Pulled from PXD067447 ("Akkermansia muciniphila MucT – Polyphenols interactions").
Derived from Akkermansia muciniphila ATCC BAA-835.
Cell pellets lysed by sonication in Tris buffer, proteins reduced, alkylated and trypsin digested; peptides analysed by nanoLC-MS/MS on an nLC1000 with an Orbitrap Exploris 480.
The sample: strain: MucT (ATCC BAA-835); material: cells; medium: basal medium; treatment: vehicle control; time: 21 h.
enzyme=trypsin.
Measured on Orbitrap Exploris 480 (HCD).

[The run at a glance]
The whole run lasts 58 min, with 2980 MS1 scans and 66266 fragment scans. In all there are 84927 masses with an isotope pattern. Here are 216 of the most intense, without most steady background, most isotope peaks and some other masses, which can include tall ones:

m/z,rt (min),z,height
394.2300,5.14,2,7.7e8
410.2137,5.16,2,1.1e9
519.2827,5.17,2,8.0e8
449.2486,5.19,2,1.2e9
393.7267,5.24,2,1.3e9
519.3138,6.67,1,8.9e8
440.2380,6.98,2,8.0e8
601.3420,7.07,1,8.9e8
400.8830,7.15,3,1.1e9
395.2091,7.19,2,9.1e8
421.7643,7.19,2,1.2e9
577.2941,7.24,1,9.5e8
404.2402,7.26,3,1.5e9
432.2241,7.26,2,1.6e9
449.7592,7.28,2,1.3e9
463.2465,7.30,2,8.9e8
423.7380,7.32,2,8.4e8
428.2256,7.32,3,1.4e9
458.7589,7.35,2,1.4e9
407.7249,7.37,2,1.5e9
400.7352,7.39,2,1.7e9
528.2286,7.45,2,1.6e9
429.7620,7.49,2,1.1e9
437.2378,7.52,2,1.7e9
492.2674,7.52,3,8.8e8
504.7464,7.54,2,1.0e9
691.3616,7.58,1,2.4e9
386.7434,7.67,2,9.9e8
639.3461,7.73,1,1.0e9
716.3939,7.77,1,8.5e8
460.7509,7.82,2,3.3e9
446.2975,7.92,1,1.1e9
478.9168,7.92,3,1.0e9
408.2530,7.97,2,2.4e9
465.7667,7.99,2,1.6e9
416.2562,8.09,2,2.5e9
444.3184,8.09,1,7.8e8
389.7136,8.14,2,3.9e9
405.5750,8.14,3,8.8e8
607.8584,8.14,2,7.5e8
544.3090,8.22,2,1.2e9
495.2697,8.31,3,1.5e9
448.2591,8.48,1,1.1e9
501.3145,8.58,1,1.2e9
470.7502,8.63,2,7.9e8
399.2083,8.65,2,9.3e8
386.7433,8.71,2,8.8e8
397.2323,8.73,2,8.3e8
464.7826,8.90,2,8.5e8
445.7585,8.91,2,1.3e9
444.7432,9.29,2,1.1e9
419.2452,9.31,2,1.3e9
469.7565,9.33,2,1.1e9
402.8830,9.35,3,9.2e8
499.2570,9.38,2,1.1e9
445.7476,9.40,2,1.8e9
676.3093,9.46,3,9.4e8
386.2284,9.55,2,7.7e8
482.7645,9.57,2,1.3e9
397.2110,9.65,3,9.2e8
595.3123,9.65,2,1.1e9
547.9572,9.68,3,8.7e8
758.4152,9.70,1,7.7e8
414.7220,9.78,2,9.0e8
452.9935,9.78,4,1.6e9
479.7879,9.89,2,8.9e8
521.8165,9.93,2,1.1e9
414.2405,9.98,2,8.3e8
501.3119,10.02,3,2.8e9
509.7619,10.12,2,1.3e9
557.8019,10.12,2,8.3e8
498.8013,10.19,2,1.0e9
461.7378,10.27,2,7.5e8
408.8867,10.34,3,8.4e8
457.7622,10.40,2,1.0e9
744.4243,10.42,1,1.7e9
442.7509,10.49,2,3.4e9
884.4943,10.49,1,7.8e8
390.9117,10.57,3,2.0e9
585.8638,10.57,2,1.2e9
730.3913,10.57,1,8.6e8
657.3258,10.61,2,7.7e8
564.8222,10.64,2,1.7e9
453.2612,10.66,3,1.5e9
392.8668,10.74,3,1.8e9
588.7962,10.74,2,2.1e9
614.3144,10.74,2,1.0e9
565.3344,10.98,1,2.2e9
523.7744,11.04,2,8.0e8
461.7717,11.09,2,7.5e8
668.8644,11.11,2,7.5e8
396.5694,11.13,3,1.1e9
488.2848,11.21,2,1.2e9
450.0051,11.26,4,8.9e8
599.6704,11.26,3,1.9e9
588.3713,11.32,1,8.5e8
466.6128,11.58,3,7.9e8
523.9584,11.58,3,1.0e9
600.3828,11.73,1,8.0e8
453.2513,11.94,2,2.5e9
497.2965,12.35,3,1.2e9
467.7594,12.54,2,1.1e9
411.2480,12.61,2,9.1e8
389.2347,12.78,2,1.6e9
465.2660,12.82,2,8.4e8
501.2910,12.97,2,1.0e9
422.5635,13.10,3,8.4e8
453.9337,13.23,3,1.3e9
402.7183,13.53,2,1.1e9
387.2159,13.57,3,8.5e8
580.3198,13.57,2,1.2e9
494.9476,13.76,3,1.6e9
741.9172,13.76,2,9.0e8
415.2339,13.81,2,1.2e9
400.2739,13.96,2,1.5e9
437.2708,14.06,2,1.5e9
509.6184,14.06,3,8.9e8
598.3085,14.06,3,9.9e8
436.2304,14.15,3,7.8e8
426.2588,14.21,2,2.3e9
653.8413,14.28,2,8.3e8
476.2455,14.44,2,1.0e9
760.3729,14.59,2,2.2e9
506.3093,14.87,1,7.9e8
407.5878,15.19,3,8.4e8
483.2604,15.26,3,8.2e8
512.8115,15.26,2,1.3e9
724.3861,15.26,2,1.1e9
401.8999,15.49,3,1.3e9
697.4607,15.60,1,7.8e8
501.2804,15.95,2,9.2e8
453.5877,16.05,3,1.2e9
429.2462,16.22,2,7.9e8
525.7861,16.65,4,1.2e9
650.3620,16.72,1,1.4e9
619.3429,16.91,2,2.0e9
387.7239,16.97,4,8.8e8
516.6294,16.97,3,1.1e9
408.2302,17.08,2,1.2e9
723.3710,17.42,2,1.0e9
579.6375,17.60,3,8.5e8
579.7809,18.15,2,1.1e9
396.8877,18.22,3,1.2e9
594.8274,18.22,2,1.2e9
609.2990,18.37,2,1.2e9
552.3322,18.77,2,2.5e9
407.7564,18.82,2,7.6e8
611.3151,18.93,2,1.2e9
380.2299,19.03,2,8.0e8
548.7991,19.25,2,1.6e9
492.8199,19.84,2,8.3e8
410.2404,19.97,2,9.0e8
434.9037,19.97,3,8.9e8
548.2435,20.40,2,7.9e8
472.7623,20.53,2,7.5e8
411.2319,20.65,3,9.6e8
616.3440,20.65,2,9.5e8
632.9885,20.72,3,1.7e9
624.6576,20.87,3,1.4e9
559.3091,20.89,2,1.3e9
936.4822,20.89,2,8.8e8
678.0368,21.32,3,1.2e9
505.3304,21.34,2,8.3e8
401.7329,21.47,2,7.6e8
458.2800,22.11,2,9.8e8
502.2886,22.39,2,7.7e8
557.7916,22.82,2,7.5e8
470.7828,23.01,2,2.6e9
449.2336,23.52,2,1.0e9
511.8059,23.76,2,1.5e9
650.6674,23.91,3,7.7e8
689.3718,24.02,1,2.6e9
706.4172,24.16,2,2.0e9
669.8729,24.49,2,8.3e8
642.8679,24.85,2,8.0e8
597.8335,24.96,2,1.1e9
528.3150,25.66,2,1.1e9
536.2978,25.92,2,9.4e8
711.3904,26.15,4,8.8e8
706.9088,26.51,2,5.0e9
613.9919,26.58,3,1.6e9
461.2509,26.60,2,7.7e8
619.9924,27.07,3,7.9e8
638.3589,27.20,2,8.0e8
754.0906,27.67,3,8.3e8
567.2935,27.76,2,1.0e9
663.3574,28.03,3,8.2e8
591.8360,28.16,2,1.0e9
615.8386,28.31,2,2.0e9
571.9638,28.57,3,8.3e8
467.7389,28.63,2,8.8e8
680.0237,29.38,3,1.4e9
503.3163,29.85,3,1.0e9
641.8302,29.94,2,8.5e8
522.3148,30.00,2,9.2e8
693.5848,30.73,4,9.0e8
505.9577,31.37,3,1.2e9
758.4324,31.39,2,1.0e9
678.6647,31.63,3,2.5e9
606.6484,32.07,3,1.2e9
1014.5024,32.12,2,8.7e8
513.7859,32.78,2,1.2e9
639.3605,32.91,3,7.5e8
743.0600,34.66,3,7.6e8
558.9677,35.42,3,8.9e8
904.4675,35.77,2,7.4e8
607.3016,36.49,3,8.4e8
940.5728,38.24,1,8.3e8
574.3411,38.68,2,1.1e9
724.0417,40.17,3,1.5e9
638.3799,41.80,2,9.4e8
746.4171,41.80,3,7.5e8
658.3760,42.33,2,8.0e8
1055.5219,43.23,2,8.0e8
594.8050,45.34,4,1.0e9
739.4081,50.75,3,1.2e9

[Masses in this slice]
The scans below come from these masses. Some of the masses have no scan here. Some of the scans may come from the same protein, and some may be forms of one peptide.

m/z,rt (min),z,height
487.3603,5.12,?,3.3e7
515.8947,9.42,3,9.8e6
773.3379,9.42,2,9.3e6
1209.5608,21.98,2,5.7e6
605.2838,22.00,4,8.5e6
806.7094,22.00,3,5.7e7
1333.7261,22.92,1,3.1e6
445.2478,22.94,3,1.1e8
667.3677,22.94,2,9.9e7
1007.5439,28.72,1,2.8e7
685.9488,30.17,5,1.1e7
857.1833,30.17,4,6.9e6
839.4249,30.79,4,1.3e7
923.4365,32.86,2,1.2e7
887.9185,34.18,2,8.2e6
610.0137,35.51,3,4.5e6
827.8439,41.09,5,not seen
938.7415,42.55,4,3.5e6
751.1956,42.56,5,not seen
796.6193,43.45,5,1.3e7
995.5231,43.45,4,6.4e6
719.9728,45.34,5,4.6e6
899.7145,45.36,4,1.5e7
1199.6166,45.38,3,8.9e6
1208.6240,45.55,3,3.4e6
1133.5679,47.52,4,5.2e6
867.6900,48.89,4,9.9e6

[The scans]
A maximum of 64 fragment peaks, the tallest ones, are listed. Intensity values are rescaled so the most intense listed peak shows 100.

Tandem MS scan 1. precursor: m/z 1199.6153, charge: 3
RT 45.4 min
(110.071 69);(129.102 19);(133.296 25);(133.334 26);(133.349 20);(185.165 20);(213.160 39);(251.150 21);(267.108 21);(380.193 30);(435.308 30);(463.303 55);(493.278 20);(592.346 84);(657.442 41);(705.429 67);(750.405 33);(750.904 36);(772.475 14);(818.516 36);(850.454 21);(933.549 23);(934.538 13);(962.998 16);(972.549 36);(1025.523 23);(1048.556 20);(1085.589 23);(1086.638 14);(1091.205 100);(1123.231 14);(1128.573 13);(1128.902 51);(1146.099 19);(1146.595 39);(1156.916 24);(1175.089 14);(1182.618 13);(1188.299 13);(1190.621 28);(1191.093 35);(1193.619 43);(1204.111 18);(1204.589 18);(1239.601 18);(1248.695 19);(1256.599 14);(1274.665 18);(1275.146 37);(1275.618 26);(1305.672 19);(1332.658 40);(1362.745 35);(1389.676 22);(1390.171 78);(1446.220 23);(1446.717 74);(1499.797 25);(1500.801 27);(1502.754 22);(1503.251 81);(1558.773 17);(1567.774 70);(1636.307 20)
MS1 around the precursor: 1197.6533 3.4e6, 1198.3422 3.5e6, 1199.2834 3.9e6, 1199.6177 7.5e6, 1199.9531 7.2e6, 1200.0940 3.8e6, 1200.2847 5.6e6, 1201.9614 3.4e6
Proposed peptides: unknown

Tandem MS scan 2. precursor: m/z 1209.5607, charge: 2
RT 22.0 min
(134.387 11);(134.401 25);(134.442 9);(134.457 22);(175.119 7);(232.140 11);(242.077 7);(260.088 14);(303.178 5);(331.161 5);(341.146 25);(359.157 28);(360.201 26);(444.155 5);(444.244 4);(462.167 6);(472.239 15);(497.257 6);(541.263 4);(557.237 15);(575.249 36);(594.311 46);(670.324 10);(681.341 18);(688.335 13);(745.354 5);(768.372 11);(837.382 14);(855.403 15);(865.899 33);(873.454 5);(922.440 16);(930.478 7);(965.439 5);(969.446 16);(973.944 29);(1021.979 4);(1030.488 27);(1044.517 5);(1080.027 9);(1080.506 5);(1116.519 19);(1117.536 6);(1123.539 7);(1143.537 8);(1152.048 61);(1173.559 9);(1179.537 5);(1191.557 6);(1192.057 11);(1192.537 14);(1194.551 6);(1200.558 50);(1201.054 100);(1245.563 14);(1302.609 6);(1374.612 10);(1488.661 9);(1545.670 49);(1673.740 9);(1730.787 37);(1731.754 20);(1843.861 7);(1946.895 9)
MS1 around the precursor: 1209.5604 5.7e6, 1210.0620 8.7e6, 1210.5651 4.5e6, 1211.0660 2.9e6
Proposed peptides:
1. DGSVICIGKGNEEFNSSSPHGAGR (99%)
Assigned peaks:
175.12 y1
232.14 y2
303.18 y3
360.20 y4
497.26 y5
594.31 y6
681.34 y7
768.37 y8
855.40 y9
969.45 y10
1116.52 y11
1245.56 y12
1374.61 y13
1488.66 y14
1545.67 y15
837.38 y16^2
1730.79 y17
865.90 y17^2
1843.86 y18
922.44 y18^2
1946.90 y19
973.94 y19^2
1030.49 y20^2
1080.03 y21^2
1123.54 y22^2
1152.05 y23^2
260.09 b3
359.16 b4
472.24 b5
575.25 b6
688.34 b7
745.35 b8
873.45 b9
930.48 b10
1044.52 b11
1173.56 b12
1302.61 b13
965.44 y19-NH3^2
1021.98 y20-NH3^2
1143.54 y23-NH3^2
242.08 b3-H2O
341.15 b4-H2O
557.24 b6-H2O
670.32 b7-H2O
331.16 a4
444.24 a5
1200.56 precursor-H2O^2
1201.05 precursor-NH3^2

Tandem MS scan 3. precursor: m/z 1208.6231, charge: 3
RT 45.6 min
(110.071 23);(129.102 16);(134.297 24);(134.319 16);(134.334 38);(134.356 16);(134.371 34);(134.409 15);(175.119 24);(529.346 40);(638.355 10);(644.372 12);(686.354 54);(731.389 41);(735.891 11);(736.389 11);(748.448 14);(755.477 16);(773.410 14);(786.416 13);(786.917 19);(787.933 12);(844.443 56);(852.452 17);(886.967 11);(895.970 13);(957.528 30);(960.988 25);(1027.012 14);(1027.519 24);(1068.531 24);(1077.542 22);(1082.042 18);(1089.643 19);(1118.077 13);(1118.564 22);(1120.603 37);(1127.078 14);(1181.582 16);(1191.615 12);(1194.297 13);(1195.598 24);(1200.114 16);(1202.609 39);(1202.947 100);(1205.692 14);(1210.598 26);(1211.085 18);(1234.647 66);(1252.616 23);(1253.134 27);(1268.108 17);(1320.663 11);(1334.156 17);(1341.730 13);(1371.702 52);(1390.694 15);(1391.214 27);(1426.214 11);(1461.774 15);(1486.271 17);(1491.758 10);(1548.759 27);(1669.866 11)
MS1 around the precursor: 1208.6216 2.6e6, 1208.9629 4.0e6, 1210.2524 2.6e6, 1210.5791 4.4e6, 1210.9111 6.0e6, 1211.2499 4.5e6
Proposed peptides:
1. RVILHELLDDAADLESFDTVHNYIAEDQIIR (99%)
Assigned peaks:
175.12 y1
529.35 y4
644.37 y5
773.41 y6
844.44 y7
957.53 y8
1120.60 y9
1234.65 y10
1371.70 y11
686.35 y11^2
735.89 y12^2
786.42 y13^2
960.99 y16^2
1082.04 y18^2
1210.60 y21^2
1268.11 y22^2
748.45 b6
1089.64 b9
638.36 b11^2
1461.77 b13
731.39 b13^2
787.93 b14^2
852.45 b15^2
895.97 b16^2
1027.01 b18^2
1077.54 b19^2
1127.08 b20^2
1195.60 b21^2
1252.62 b22^2
1334.16 b23^2
1390.69 b24^2
1426.21 b25^2
886.97 b16-H2O^2
1068.53 b19-H2O^2
1118.08 b20-H2O^2
1118.56 b20-NH3^2
1202.61 precursor-H2O^3
1202.95 precursor-NH3^3
110.07 Imm-H
736.39 y12^2+i
786.92 y13^2+i
1027.52 b18^2+i

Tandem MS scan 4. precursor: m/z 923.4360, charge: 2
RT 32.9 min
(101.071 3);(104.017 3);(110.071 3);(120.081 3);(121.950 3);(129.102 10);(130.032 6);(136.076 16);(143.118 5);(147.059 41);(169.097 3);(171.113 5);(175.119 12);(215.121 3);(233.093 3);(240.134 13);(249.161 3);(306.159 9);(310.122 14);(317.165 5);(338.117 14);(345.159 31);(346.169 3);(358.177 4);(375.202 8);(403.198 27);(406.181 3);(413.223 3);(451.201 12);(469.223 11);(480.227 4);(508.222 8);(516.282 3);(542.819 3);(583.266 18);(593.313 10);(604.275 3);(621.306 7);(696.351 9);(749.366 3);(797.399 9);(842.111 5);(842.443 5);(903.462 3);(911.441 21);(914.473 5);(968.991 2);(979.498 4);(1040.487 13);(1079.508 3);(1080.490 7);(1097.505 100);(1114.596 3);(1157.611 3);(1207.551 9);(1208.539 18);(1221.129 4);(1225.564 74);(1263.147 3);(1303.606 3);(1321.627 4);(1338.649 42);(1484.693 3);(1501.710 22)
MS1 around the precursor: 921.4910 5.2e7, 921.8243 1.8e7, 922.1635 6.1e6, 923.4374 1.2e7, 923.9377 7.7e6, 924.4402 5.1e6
Proposed peptides:
1. GLC[+71.0371]YLQGENTLNYMR (90%)
Assigned peaks:
175.12 y1
306.16 y2
469.22 y3
583.27 y4
696.35 y5
797.40 y6
911.44 y7
1040.49 y8
1097.51 y9
1225.56 y10
1338.65 y11
1501.71 y12
171.11 b2
345.16 b3
508.22 b4
621.31 b5
749.37 b6
1207.55 y10-H2O
1208.54 y10-NH3
604.28 y10-H2O^2
1321.63 y11-NH3
1484.69 y12-NH3
143.12 a2
317.17 a3
480.23 a4
593.31 a5
310.12 int. C[+71.0371]Y-CO
338.12 int. C[+71.0371]Y
451.20 int. LC[+71.0371]Y
101.07 Imm-Q
136.08 Imm-Y

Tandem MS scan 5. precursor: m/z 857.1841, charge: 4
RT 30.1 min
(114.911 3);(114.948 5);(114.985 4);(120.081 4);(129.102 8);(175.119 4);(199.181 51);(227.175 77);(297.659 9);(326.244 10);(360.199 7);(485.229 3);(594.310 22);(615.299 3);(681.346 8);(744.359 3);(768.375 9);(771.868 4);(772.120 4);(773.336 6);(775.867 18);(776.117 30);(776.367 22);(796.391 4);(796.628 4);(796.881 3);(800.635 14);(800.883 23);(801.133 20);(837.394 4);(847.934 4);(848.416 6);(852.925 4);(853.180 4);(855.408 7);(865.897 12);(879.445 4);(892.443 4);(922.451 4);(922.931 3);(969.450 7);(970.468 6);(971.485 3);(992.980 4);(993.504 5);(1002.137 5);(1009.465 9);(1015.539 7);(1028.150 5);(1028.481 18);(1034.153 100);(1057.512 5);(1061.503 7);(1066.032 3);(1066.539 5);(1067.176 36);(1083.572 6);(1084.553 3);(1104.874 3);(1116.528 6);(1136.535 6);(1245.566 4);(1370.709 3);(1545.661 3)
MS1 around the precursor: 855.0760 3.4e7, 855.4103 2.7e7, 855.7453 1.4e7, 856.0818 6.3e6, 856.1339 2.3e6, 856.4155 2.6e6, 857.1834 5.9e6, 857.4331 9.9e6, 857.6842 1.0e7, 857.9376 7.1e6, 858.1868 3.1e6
Against scan 2, the neutral mass is about 1007.60 Da heavier. The peaks in common include that scan's y9, y10, y11, y12, y15, y16^2, y17^2 and y18^2.
Proposed peptides:
1. LIVPLNMRDGSVIC[+71.0371]IGKGNEEFNSSSPHGAGR (85%)
Assigned peaks:
175.12 y1
360.20 y4
594.31 y6
297.66 y6^2
681.35 y7
768.38 y8
855.41 y9
969.45 y10
485.23 y10^2
1116.53 y11
1245.57 y12
1545.66 y15
773.34 y15^2
837.39 y16^2
865.90 y17^2
922.45 y18^2
615.30 y18^3
1009.47 y19^2
1034.15 y29^3
1067.18 y30^3
1104.87 y31^3
227.18 b2
326.24 b3
1084.55 b31^3
199.18 a2
852.93 precursor-NH3^4
120.08 Imm-F
853.18 precursor-NH3^4+i

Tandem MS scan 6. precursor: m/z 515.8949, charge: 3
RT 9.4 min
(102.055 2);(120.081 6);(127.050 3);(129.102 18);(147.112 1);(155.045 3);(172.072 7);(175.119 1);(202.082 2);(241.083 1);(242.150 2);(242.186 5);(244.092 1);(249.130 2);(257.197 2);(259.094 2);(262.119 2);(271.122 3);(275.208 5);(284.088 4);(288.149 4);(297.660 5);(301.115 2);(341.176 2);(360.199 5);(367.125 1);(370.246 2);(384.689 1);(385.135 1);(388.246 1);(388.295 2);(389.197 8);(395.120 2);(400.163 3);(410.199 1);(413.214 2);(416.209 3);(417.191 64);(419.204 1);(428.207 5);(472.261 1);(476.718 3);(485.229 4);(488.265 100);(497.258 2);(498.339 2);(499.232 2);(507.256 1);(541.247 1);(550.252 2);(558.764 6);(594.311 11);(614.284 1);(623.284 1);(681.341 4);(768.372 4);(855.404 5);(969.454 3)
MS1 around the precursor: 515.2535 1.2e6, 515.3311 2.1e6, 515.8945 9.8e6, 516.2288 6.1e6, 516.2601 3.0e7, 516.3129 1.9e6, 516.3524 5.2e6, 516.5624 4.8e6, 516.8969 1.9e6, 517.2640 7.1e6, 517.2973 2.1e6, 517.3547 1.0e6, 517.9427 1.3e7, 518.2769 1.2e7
Relative to scan 2, the neutral mass is about 872.44 Da lighter. The peaks in common include scan 2's y1, y4, y5, y6, y7, y8, y9 and y10. Shifted by that mass: scan 2's b11 to 172.07 (b2 here), b12 to 301.12 (b3 here).
Proposed peptides:
1. GNEEFNSSSPHGAGR (99%)
Assigned peaks:
175.12 y1
360.20 y4
497.26 y5
249.13 y5^2
594.31 y6
297.66 y6^2
681.34 y7
341.18 y7^2
768.37 y8
384.69 y8^2
855.40 y9
428.21 y9^2
969.45 y10
485.23 y10^2
558.76 y11^2
623.28 y12^2
172.07 b2
301.12 b3
419.20 y9-H2O^2
476.72 y10-NH3^2
550.25 y11-NH3^2
614.28 y12-H2O^2
155.05 b2-NH3
284.09 b3-NH3
102.06 Imm-E
120.08 Imm-F

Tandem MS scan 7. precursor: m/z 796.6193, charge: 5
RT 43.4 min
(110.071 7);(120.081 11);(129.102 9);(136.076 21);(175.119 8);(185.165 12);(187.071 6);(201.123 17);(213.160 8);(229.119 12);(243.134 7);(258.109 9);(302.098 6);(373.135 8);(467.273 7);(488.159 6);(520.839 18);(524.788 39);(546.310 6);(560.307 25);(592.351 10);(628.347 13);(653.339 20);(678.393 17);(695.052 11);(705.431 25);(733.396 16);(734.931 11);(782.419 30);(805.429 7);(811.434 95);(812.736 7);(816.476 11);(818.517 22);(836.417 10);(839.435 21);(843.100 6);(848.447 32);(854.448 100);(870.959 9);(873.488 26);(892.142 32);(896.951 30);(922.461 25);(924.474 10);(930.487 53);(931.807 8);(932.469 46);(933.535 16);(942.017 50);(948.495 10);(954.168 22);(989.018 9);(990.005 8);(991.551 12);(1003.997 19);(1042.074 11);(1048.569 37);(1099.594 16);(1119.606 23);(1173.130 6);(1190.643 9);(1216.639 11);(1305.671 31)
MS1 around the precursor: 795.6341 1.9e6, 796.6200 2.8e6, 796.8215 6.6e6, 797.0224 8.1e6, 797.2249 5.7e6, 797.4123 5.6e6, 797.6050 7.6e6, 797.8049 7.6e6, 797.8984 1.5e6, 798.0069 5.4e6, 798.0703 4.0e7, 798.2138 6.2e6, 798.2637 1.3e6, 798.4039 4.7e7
Proposed peptides:
1. VILHELLDDAADLESFDTVHNYIAEDQIIRKGAVR (99%)
Assigned peaks:
175.12 y1
520.84 y9^2
678.39 y12^2
734.93 y13^2
873.49 y15^2
942.02 y16^2
628.35 y16^3
991.55 y17^2
1042.07 y18^2
695.05 y18^3
1099.59 y19^2
733.40 y19^3
1173.13 y20^2
782.42 y20^3
1216.64 y21^2
811.43 y21^3
854.45 y22^3
892.14 y23^3
930.49 y24^3
954.17 y25^3
213.16 b2
592.35 b5
705.43 b6
818.52 b7
933.54 b8
467.27 b8^2
1048.57 b9
524.79 b9^2
1119.61 b10
560.31 b10^2
1190.64 b11
1305.67 b12
653.34 b12^2
185.17 a2
187.07 int. DA
201.12 int. TV
229.12 int. LD
243.13 int. EL
258.11 int. DAA
302.10 int. DDA
373.14 int. EDQ
110.07 Imm-H
120.08 Imm-F
136.08 Imm-Y

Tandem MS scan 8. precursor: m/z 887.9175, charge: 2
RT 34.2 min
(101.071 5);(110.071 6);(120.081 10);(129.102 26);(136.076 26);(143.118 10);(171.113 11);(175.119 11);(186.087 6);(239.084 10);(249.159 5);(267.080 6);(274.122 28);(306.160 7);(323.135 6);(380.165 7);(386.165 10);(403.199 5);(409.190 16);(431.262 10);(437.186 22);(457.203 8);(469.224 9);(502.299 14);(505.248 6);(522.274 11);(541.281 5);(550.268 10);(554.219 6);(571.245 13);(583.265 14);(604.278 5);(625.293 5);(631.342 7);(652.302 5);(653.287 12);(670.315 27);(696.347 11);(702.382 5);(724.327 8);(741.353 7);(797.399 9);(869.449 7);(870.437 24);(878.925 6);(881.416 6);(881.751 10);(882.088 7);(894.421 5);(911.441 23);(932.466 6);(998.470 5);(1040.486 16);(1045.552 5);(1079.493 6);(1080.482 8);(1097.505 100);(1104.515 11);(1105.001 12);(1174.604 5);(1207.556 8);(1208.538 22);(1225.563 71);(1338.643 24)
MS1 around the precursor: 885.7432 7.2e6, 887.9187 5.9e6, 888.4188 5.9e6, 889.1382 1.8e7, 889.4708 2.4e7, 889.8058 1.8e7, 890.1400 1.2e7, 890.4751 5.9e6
Relative to scan 4, this peptide measures about 71.04 Da lighter. The peaks in common include scan 4's y4, y5, y6, y7, y8, y9, y10 and y11. Shifted by that mass: that scan's b3 to 274.12, b4 to 437.19, b5 to 550.27.
Proposed peptides:
1. GLCYLQGENTLNYMR (99%)
Assigned peaks:
175.12 y1
306.16 y2
469.22 y3
583.27 y4
696.35 y5
797.40 y6
911.44 y7
1040.49 y8
1097.51 y9
1225.56 y10
1338.64 y11
171.11 b2
274.12 b3
437.19 b4
550.27 b5
1079.49 b10
894.42 y7-NH3
1080.48 y9-NH3
1207.56 y10-H2O
1208.54 y10-NH3
604.28 y10-H2O^2
143.12 a2
409.19 a4
522.27 a5
186.09 int. QG
239.08 int. CY-CO
267.08 int. CY
380.17 int. LCY
101.07 Imm-Q
136.08 Imm-Y

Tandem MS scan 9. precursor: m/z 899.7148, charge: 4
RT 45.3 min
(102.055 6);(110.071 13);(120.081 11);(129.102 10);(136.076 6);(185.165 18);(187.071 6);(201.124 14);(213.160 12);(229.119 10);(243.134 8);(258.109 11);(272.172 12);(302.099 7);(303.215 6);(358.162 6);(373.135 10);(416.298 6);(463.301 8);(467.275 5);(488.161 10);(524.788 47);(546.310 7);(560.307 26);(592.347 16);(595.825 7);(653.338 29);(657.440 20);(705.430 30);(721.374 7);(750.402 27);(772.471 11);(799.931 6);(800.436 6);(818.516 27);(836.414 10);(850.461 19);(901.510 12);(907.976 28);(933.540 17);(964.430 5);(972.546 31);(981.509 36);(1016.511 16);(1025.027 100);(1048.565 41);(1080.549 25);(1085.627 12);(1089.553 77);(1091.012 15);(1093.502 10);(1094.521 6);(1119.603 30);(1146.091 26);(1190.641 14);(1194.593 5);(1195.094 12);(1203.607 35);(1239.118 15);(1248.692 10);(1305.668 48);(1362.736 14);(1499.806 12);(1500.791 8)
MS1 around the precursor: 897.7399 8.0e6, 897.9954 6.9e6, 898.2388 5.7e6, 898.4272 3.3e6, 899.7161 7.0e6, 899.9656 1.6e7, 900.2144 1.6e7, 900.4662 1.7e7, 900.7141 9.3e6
Against scan 7, the neutral mass is about 383.23 Da lighter. Recurring here: that scan's b8^2, b9, b9^2, b10, b10^2, b11, b12 and b12^2. Moved by the same mass, divided by the ion's charge: scan 7's y16^2 to 750.40 (y12^2 here), y17^2 to 799.93 (y13^2 here), y18^2 to 850.46 (y14^2 here), y19^2 to 907.98 (y15^2 here), y20^2 to 981.51 (y16^2 here).
Proposed peptides:
1. VILHELLDDAADLESFDTVHNYIAEDQIIRK (99%)
Assigned peaks:
303.22 y2
416.30 y3
657.44 y5
772.47 y6
901.51 y7
972.55 y8
1085.63 y9
1248.69 y10
1362.74 y11
1499.81 y12
750.40 y12^2
799.93 y13^2
850.46 y14^2
907.98 y15^2
981.51 y16^2
1025.03 y17^2
1089.55 y18^2
1146.09 y19^2
1203.61 y20^2
1239.12 y21^2
213.16 b2
463.30 b4
592.35 b5
705.43 b6
818.52 b7
933.54 b8
467.28 b8^2
1048.57 b9
524.79 b9^2
1119.60 b10
560.31 b10^2
1190.64 b11
595.83 b11^2
1305.67 b12
653.34 b12^2
129.10 y1-H2O
1016.51 y17-NH3^2
1080.55 y18-H2O^2
1194.59 y20-H2O^2
1195.09 y20-NH3^2
185.17 a2
187.07 int. DA
201.12 int. TV
229.12 int. LD
243.13 int. EL
258.11 int. DAA
302.10 int. DDA
358.16 int. DLE
373.14 int. EDQ
102.06 Imm-E
110.07 Imm-H
120.08 Imm-F
136.08 Imm-Y
800.44 y13^2+i

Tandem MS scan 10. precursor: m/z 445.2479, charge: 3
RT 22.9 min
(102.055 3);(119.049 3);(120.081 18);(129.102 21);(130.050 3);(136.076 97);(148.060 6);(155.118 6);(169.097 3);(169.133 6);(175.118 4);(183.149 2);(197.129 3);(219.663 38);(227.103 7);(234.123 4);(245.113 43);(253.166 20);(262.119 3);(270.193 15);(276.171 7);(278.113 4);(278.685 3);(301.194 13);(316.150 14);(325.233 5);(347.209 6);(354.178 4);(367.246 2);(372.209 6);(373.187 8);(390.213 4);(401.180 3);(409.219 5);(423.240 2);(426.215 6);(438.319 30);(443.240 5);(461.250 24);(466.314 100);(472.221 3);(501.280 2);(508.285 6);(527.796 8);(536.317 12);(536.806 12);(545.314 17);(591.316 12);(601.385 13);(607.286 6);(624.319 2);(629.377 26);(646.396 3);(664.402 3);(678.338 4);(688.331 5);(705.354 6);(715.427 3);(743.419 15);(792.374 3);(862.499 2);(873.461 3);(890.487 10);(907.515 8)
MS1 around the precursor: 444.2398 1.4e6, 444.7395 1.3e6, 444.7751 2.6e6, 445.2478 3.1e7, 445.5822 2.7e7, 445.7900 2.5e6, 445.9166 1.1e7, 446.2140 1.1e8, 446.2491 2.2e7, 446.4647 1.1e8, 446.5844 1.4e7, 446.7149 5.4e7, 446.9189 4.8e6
Proposed peptides:
1. IRPVYNFKAPE (99%)
Assigned peaks:
148.06 y1
245.11 y2
316.15 y3
591.32 y5
705.35 y6
270.19 b2
367.25 b3
466.31 b4
629.38 b5
743.42 b6
372.21 b6^2
890.49 b7
545.31 b9^2
130.05 y1-H2O
227.10 y2-H2O
688.33 y6-NH3
253.17 b2-NH3
175.12 b3-H2O^2
873.46 b7-NH3
501.28 b8-NH3^2
536.81 b9-NH3^2
438.32 a4
601.39 a5
715.43 a6
862.50 a7
169.10 int. AP
169.13 int. PV-CO
197.13 int. PV
234.12 int. NF-CO
262.12 int. NF
276.17 int. FK
278.11 int. YN
347.21 int. FKA
390.21 int. NFK
461.25 int. NFKA
102.06 Imm-E
120.08 Imm-F
136.08 Imm-Y

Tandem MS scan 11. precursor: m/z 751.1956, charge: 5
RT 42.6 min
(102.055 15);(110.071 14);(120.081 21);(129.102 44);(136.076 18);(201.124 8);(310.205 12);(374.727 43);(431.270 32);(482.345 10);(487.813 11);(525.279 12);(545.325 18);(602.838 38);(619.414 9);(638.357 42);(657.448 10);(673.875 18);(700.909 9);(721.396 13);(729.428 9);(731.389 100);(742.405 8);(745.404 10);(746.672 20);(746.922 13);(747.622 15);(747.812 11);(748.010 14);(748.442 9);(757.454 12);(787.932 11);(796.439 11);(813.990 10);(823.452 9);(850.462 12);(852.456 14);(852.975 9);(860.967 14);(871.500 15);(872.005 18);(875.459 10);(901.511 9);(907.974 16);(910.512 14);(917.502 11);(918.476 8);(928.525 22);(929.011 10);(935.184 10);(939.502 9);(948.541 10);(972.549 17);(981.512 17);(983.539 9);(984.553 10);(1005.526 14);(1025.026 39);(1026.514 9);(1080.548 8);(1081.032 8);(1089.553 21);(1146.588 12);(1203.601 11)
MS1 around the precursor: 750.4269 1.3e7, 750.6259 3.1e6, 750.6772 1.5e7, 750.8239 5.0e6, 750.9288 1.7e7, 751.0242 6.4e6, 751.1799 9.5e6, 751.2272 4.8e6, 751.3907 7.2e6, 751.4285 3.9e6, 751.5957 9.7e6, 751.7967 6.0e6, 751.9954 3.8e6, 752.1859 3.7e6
Relative to scan 3, the neutral mass is about 128.09 Da heavier. The peaks in common include that scan's b6, b11^2, b13^2, b14^2 and b15^2. Moved by the same mass, divided by the ion's charge: scan 3's y4 to 657.45 (y5 here), y6 to 901.51 (y7 here), y7 to 972.55 (y8 here), y13^2 to 850.46 (y14^2 here), y16^2 to 1025.03 (y17^2 here).
Proposed peptides:
1. RVILHELLDDAADLESFDTVHNYIAEDQIIRK (99%)
Assigned peaks:
657.45 y5
901.51 y7
972.55 y8
850.46 y14^2
907.97 y15^2
981.51 y16^2
1025.03 y17^2
1089.55 y18^2
1203.60 y20^2
482.35 b4
310.21 b5^2
748.44 b6
374.73 b6^2
431.27 b7^2
487.81 b8^2
545.33 b9^2
602.84 b10^2
638.36 b11^2
673.88 b12^2
731.39 b13^2
787.93 b14^2
852.46 b15^2
129.10 y1-H2O
1080.55 y18-H2O^2
1081.03 y18-NH3^2
120.08 b2-NH3^2
201.12 int. TV
102.06 Imm-E
110.07 Imm-H
136.08 Imm-Y

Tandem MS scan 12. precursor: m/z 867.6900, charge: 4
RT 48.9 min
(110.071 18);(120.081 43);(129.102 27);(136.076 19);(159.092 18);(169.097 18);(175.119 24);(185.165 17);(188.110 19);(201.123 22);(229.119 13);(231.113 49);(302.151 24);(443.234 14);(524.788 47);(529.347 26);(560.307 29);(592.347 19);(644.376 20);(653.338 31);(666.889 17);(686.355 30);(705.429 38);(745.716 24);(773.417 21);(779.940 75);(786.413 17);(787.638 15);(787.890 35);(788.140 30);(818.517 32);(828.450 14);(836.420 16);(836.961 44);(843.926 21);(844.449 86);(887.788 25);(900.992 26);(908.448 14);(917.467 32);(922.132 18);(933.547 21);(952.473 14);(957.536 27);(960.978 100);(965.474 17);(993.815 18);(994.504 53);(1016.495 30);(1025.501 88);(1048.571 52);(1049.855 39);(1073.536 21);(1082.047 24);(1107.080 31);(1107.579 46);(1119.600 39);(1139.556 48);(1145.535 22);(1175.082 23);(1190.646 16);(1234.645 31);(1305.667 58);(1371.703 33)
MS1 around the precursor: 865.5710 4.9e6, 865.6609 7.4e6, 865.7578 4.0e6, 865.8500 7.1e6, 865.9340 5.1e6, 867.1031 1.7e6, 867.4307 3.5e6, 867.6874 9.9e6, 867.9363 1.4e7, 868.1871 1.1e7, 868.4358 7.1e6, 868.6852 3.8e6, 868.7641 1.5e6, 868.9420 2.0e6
Relative to scan 9, this peptide measures about 128.10 Da lighter. Shared peaks include scan 9's b8, b9, b9^2, b10, b10^2, b11, b12 and b12^2. Moved by the same mass: scan 9's y2 to 175.12 (y1 here), y5 to 529.35 (y4 here), y6 to 644.38 (y5 here), y7 to 773.42 (y6 here), y8 to 844.45 (y7 here).
Proposed peptides:
1. VILHELLDDAADLESFDTVHNYIAEDQIIR (99%)
Assigned peaks:
175.12 y1
529.35 y4
644.38 y5
773.42 y6
844.45 y7
957.54 y8
1234.65 y10
1371.70 y11
686.36 y11^2
786.41 y13^2
843.93 y14^2
917.47 y15^2
960.98 y16^2
1025.50 y17^2
1082.05 y18^2
1139.56 y19^2
1175.08 y20^2
592.35 b5
705.43 b6
818.52 b7
933.55 b8
1048.57 b9
524.79 b9^2
1119.60 b10
560.31 b10^2
1190.65 b11
1305.67 b12
653.34 b12^2
908.45 y15-H2O^2
952.47 y16-NH3^2
1016.50 y17-H2O^2
1073.54 y18-NH3^2
185.17 a2
201.12 int. TV
229.12 int. LD
110.07 Imm-H
120.08 Imm-F
136.08 Imm-Y

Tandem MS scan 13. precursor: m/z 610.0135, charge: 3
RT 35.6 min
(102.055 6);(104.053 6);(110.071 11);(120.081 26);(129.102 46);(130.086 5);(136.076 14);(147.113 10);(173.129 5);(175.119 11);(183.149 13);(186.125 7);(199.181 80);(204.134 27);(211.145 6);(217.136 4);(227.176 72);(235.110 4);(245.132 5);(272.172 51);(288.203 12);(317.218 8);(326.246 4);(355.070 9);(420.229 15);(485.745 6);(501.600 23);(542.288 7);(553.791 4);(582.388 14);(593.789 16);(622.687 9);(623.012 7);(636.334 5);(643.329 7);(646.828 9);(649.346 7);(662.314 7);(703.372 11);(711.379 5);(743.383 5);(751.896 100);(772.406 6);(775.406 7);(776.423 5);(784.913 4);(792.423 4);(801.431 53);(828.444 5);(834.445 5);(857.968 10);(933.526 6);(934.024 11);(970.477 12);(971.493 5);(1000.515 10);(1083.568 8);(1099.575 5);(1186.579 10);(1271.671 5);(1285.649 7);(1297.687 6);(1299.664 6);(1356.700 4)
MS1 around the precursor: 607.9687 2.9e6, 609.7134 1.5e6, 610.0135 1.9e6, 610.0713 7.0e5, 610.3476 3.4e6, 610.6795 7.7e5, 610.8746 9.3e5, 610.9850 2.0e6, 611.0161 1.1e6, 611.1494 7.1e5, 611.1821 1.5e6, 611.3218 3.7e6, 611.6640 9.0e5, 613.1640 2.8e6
Against scan 5, this peptide measures about 1597.69 Da lighter. Recurring here: that scan's b2 and b3. Moved by the same mass, divided by the ion's charge: that scan's y29^3 to 501.60 (y14^3 here).
Proposed peptides:
1. LIVPLNMRDGSVICIGK (99%)
Assigned peaks:
147.11 y1
204.13 y2
317.22 y3
420.23 y4
646.83 y12^2
703.37 y13^2
751.90 y14^2
501.60 y14^3
801.43 y15^2
857.97 y16^2
227.18 b2
326.25 b3
129.10 y1-H2O
130.09 y1-NH3
186.13 y2-H2O
743.38 y14-NH3^2
792.42 y15-H2O^2
199.18 a2
183.15 int. PL-CO
211.15 int. PL
104.05 Imm-M

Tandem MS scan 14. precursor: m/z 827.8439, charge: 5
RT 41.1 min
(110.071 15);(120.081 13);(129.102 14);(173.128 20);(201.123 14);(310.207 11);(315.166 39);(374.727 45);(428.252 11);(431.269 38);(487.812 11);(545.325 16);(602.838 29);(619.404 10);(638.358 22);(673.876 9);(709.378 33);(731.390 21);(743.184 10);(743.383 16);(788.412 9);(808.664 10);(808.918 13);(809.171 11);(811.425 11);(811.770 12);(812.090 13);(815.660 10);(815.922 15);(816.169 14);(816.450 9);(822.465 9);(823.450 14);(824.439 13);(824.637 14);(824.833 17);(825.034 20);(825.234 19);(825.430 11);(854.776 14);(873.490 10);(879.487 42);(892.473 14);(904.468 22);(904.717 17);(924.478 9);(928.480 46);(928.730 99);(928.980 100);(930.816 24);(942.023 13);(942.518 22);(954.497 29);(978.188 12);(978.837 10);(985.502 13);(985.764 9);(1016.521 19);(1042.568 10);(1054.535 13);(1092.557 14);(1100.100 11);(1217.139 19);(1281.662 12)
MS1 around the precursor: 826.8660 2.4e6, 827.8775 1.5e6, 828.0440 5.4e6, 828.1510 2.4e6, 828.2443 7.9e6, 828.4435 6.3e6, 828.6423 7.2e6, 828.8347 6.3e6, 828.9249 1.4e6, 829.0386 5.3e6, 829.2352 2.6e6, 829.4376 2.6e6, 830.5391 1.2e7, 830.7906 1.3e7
Against scan 7, the neutral mass is about 156.12 Da heavier. Shared peaks include that scan's y15^2, y16^2 and y21^3. Shifted by that mass, divided by the ion's charge: scan 7's b8^2 to 545.33 (b9^2 here), b9^2 to 602.84 (b10^2 here), b10^2 to 638.36 (b11^2 here), b12^2 to 731.39 (b13^2 here).
Proposed peptides:
1. RVILHELLDDAADLESFDTVHNYIAEDQIIRKGAVR (90%)
Assigned peaks:
873.49 y15^2
942.02 y16^2
811.43 y21^3
619.40 b5
310.21 b5^2
374.73 b6^2
431.27 b7^2
487.81 b8^2
545.33 b9^2
602.84 b10^2
638.36 b11^2
673.88 b12^2
731.39 b13^2
120.08 b2-NH3^2
824.44 precursor-NH3^5
110.07 Imm-H
824.64 precursor-NH3^5+i
824.83 precursor-NH3^5+2i
825.03 precursor-NH3^5+3i
942.52 y16^2+i

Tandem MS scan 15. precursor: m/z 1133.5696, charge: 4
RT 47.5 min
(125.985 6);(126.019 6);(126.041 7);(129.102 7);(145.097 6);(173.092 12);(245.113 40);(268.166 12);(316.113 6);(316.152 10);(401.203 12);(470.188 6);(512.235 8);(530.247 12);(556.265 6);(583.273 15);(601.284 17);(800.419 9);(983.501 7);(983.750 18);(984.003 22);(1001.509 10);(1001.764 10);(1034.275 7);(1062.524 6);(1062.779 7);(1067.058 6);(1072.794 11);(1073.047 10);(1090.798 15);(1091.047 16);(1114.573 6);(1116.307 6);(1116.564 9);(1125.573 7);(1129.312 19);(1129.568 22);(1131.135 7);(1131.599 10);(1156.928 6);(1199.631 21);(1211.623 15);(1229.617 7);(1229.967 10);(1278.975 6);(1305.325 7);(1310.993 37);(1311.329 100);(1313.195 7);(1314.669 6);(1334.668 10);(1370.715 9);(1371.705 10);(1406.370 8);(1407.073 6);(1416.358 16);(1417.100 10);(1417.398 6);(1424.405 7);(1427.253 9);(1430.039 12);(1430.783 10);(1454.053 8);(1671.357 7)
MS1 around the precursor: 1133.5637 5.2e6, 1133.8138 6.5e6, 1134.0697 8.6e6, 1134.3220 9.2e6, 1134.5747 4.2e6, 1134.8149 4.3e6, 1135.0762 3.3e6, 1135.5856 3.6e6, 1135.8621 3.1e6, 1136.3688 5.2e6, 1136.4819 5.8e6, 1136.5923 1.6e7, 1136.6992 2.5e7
Proposed peptides:
1. ATLDEAPMAYKDGESVLDNIHETAEIVERIRPVYNFKAPE (90%)
Assigned peaks:
245.11 y2
316.15 y3
1199.63 y20^2
1313.20 y22^2
1370.72 y23^2
1427.25 y24^2
1156.93 y30^3
1310.99 y34^3
1334.67 y35^3
173.09 b2
401.20 b4
530.25 b5
601.28 b6
268.17 b3-H2O
512.24 b5-H2O
583.27 b6-H2O
145.10 a2
1129.31 precursor-NH3^4
316.11 int. DEA
1129.57 precursor-NH3^4+i
1311.33 y34^3+i

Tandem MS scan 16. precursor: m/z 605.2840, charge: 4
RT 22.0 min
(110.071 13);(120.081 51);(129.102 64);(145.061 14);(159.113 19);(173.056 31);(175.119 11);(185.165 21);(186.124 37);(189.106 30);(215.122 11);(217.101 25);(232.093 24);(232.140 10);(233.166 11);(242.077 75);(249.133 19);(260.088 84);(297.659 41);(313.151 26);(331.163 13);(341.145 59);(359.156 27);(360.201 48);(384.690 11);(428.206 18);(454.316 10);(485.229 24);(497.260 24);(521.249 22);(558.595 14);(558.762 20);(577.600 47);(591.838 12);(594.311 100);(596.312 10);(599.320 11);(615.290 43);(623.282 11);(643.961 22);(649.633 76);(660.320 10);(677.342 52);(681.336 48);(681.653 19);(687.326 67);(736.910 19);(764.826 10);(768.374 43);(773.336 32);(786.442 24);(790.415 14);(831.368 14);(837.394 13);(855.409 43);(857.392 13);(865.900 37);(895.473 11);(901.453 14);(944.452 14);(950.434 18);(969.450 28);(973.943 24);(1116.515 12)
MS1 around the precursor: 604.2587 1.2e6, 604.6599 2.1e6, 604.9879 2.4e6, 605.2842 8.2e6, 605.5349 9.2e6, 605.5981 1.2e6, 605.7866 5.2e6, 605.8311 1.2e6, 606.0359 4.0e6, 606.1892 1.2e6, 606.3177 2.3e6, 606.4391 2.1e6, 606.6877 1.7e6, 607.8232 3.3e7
The same neutral mass as scan 2, in a different charge state and at about the same time. The peaks in common include scan 2's y7, y8, y9, y10, y11, y16^2, y17^2 and y19^2.
Proposed peptides:
1. DGSVICIGKGNEEFNSSSPHGAGR (99%)
Assigned peaks:
175.12 y1
232.14 y2
360.20 y4
497.26 y5
249.13 y5^2
594.31 y6
297.66 y6^2
681.34 y7
768.37 y8
384.69 y8^2
855.41 y9
428.21 y9^2
969.45 y10
485.23 y10^2
1116.52 y11
558.76 y11^2
623.28 y12^2
773.34 y15^2
837.39 y16^2
558.60 y16^3
865.90 y17^2
577.60 y17^3
615.29 y18^3
973.94 y19^2
649.63 y19^3
687.33 y20^3
173.06 b2
260.09 b3
359.16 b4
764.83 y15-NH3^2
857.39 y17-NH3^2
242.08 b3-H2O
341.15 b4-H2O
145.06 a2
232.09 a3
331.16 a4
186.12 int. GK
189.11 int. IC-CO
217.10 int. IC
110.07 Imm-H
120.08 Imm-F

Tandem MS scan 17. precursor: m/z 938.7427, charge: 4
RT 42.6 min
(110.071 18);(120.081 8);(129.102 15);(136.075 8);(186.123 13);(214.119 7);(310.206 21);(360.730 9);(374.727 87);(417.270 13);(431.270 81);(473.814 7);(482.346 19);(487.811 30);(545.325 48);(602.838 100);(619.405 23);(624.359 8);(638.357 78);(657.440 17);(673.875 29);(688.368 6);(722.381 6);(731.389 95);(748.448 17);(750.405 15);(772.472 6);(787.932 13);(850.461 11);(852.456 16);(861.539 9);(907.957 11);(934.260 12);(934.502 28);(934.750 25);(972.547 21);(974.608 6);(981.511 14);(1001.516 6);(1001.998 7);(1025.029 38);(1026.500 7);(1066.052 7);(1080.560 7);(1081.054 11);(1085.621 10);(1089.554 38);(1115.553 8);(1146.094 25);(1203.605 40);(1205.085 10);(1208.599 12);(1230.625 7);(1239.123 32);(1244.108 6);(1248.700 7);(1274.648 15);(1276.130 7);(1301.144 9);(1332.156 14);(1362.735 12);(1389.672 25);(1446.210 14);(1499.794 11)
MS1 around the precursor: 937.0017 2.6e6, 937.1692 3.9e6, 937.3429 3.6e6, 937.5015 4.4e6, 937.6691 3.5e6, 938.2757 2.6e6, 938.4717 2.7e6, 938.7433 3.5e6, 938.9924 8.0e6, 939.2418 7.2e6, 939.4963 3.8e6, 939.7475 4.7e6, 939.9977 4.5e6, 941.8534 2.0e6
The same neutral mass as scan 11, at another charge and at about the same time. Shared peaks include scan 11's b15^2, y5, y8, y14^2, y16^2, y17^2, y18^2 and y20^2.
Proposed peptides:
1. RVILHELLDDAADLESFDTVHNYIAEDQIIRK (99%)
Assigned peaks:
657.44 y5
772.47 y6
972.55 y8
1085.62 y9
1248.70 y10
1362.74 y11
1499.79 y12
750.41 y12^2
850.46 y14^2
981.51 y16^2
1025.03 y17^2
1089.55 y18^2
1146.09 y19^2
1203.61 y20^2
1239.12 y21^2
1274.65 y22^2
1332.16 y23^2
1389.67 y24^2
1446.21 y25^2
482.35 b4
619.41 b5
310.21 b5^2
748.45 b6
374.73 b6^2
861.54 b7
431.27 b7^2
974.61 b8
487.81 b8^2
545.33 b9^2
602.84 b10^2
638.36 b11^2
673.88 b12^2
731.39 b13^2
787.93 b14^2
852.46 b15^2
129.10 y1-H2O
120.08 b2-NH3^2
722.38 b13-H2O^2
1244.11 b22-NH3^2
110.07 Imm-H
136.08 Imm-Y

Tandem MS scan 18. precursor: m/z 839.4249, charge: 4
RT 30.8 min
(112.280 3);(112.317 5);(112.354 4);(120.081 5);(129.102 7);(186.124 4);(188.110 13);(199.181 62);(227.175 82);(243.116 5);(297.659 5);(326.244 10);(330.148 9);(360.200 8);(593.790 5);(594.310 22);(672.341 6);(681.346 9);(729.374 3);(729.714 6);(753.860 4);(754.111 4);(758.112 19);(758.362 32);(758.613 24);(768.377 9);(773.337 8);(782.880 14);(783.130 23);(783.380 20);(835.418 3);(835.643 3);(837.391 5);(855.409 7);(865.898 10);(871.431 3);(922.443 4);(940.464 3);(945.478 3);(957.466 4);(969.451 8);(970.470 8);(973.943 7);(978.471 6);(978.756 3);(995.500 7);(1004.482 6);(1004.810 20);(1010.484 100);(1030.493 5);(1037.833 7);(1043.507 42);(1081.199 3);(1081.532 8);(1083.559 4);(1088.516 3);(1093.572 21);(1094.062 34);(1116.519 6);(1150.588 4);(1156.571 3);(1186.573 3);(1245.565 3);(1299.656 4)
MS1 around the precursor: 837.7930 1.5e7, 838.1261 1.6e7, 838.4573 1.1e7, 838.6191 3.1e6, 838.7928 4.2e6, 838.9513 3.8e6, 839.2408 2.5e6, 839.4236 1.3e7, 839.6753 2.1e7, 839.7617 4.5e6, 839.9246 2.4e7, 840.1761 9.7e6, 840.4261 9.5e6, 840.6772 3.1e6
Compared with scan 5, the neutral mass is about 71.04 Da lighter. The peaks in common include that scan's y9, y10, y11, y12, y15^2, y16^2, y17^2 and y18^2. Moved by the same mass, divided by the ion's charge: that scan's y19^2 to 973.94, y29^3 to 1010.48, y30^3 to 1043.51, y31^3 to 1081.20.
Proposed peptides:
1. LIVPLNMRDGSVICIGKGNEEFNSSSPHGAGR (99%)
Assigned peaks:
360.20 y4
594.31 y6
297.66 y6^2
681.35 y7
768.38 y8
855.41 y9
969.45 y10
1116.52 y11
1245.57 y12
773.34 y15^2
837.39 y16^2
865.90 y17^2
922.44 y18^2
973.94 y19^2
1030.49 y20^2
1010.48 y29^3
758.11 y29^4
1043.51 y30^3
782.88 y30^4
1081.20 y31^3
227.18 b2
326.24 b3
199.18 a2
186.12 int. GK
120.08 Imm-F
758.36 y29^4+i
758.61 y29^4+2i
783.13 y30^4+i
783.38 y30^4+2i
1081.53 y31^3+i

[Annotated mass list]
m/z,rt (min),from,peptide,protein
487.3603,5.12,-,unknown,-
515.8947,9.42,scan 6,GNEEFNSSSPHGAGR,3'-phosphate/5'-hydroxy nucleic acid ligase (B2UQK6)
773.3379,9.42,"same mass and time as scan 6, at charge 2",GNEEFNSSSPHGAGR,3'-phosphate/5'-hydroxy nucleic acid ligase (B2UQK6)
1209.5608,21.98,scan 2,DGSVICIGKGNEEFNSSSPHGAGR,3'-phosphate/5'-hydroxy nucleic acid ligase (B2UQK6)
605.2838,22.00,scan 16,DGSVICIGKGNEEFNSSSPHGAGR,3'-phosphate/5'-hydroxy nucleic acid ligase (B2UQK6)
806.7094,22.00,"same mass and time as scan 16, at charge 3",DGSVICIGKGNEEFNSSSPHGAGR,3'-phosphate/5'-hydroxy nucleic acid ligase (B2UQK6)
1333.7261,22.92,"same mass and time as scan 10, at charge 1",IRPVYNFKAPE,3'-phosphate/5'-hydroxy nucleic acid ligase (B2UQK6)
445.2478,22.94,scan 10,IRPVYNFKAPE,3'-phosphate/5'-hydroxy nucleic acid ligase (B2UQK6)
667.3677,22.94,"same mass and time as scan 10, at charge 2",IRPVYNFKAPE,3'-phosphate/5'-hydroxy nucleic acid ligase (B2UQK6)
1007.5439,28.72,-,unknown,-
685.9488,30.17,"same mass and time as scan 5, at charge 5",LIVPLNMRDGSVIC[+71.0371]IGKGNEEFNSSSPHGAGR,3'-phosphate/5'-hydroxy nucleic acid ligase (B2UQK6)
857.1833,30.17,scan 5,LIVPLNMRDGSVIC[+71.0371]IGKGNEEFNSSSPHGAGR,3'-phosphate/5'-hydroxy nucleic acid ligase (B2UQK6)
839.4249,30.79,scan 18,LIVPLNMRDGSVICIGKGNEEFNSSSPHGAGR,3'-phosphate/5'-hydroxy nucleic acid ligase (B2UQK6)
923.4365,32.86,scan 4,GLC[+71.0371]YLQGENTLNYMR,3'-phosphate/5'-hydroxy nucleic acid ligase (B2UQK6)
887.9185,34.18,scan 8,GLCYLQGENTLNYMR,3'-phosphate/5'-hydroxy nucleic acid ligase (B2UQK6)
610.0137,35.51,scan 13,LIVPLNMRDGSVICIGK,3'-phosphate/5'-hydroxy nucleic acid ligase (B2UQK6)
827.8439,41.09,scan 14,RVILHELLDDAADLESFDTVHNYIAEDQIIRKGAVR,3'-phosphate/5'-hydroxy nucleic acid ligase (B2UQK6)
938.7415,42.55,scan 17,RVILHELLDDAADLESFDTVHNYIAEDQIIRK,3'-phosphate/5'-hydroxy nucleic acid ligase (B2UQK6)
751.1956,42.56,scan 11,RVILHELLDDAADLESFDTVHNYIAEDQIIRK,3'-phosphate/5'-hydroxy nucleic acid ligase (B2UQK6)
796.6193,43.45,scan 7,VILHELLDDAADLESFDTVHNYIAEDQIIRKGAVR,3'-phosphate/5'-hydroxy nucleic acid ligase (B2UQK6)
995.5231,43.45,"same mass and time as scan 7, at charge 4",VILHELLDDAADLESFDTVHNYIAEDQIIRKGAVR,3'-phosphate/5'-hydroxy nucleic acid ligase (B2UQK6)
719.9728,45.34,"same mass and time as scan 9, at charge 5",VILHELLDDAADLESFDTVHNYIAEDQIIRK,3'-phosphate/5'-hydroxy nucleic acid ligase (B2UQK6)
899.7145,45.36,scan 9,VILHELLDDAADLESFDTVHNYIAEDQIIRK,3'-phosphate/5'-hydroxy nucleic acid ligase (B2UQK6)
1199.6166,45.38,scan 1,unknown,-
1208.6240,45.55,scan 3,RVILHELLDDAADLESFDTVHNYIAEDQIIR,3'-phosphate/5'-hydroxy nucleic acid ligase (B2UQK6)
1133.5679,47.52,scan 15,ATLDEAPMAYKDGESVLDNIHETAEIVERIRPVYNFKAPE,3'-phosphate/5'-hydroxy nucleic acid ligase (B2UQK6)
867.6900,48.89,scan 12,VILHELLDDAADLESFDTVHNYIAEDQIIR,3'-phosphate/5'-hydroxy nucleic acid ligase (B2UQK6)

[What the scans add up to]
- Scans 2, 3, 4, 5, 6, 7, 8, 9, 10, 11, 12, 13, 14, 15, 16, 17 and 18: 13 peptides of 3'-phosphate/5'-hydroxy nucleic acid ligase (Amuc_0909, B2UQK6). These scans cover residues 200-214, 228-263, 270-301 and 332-371 of its 371 residues.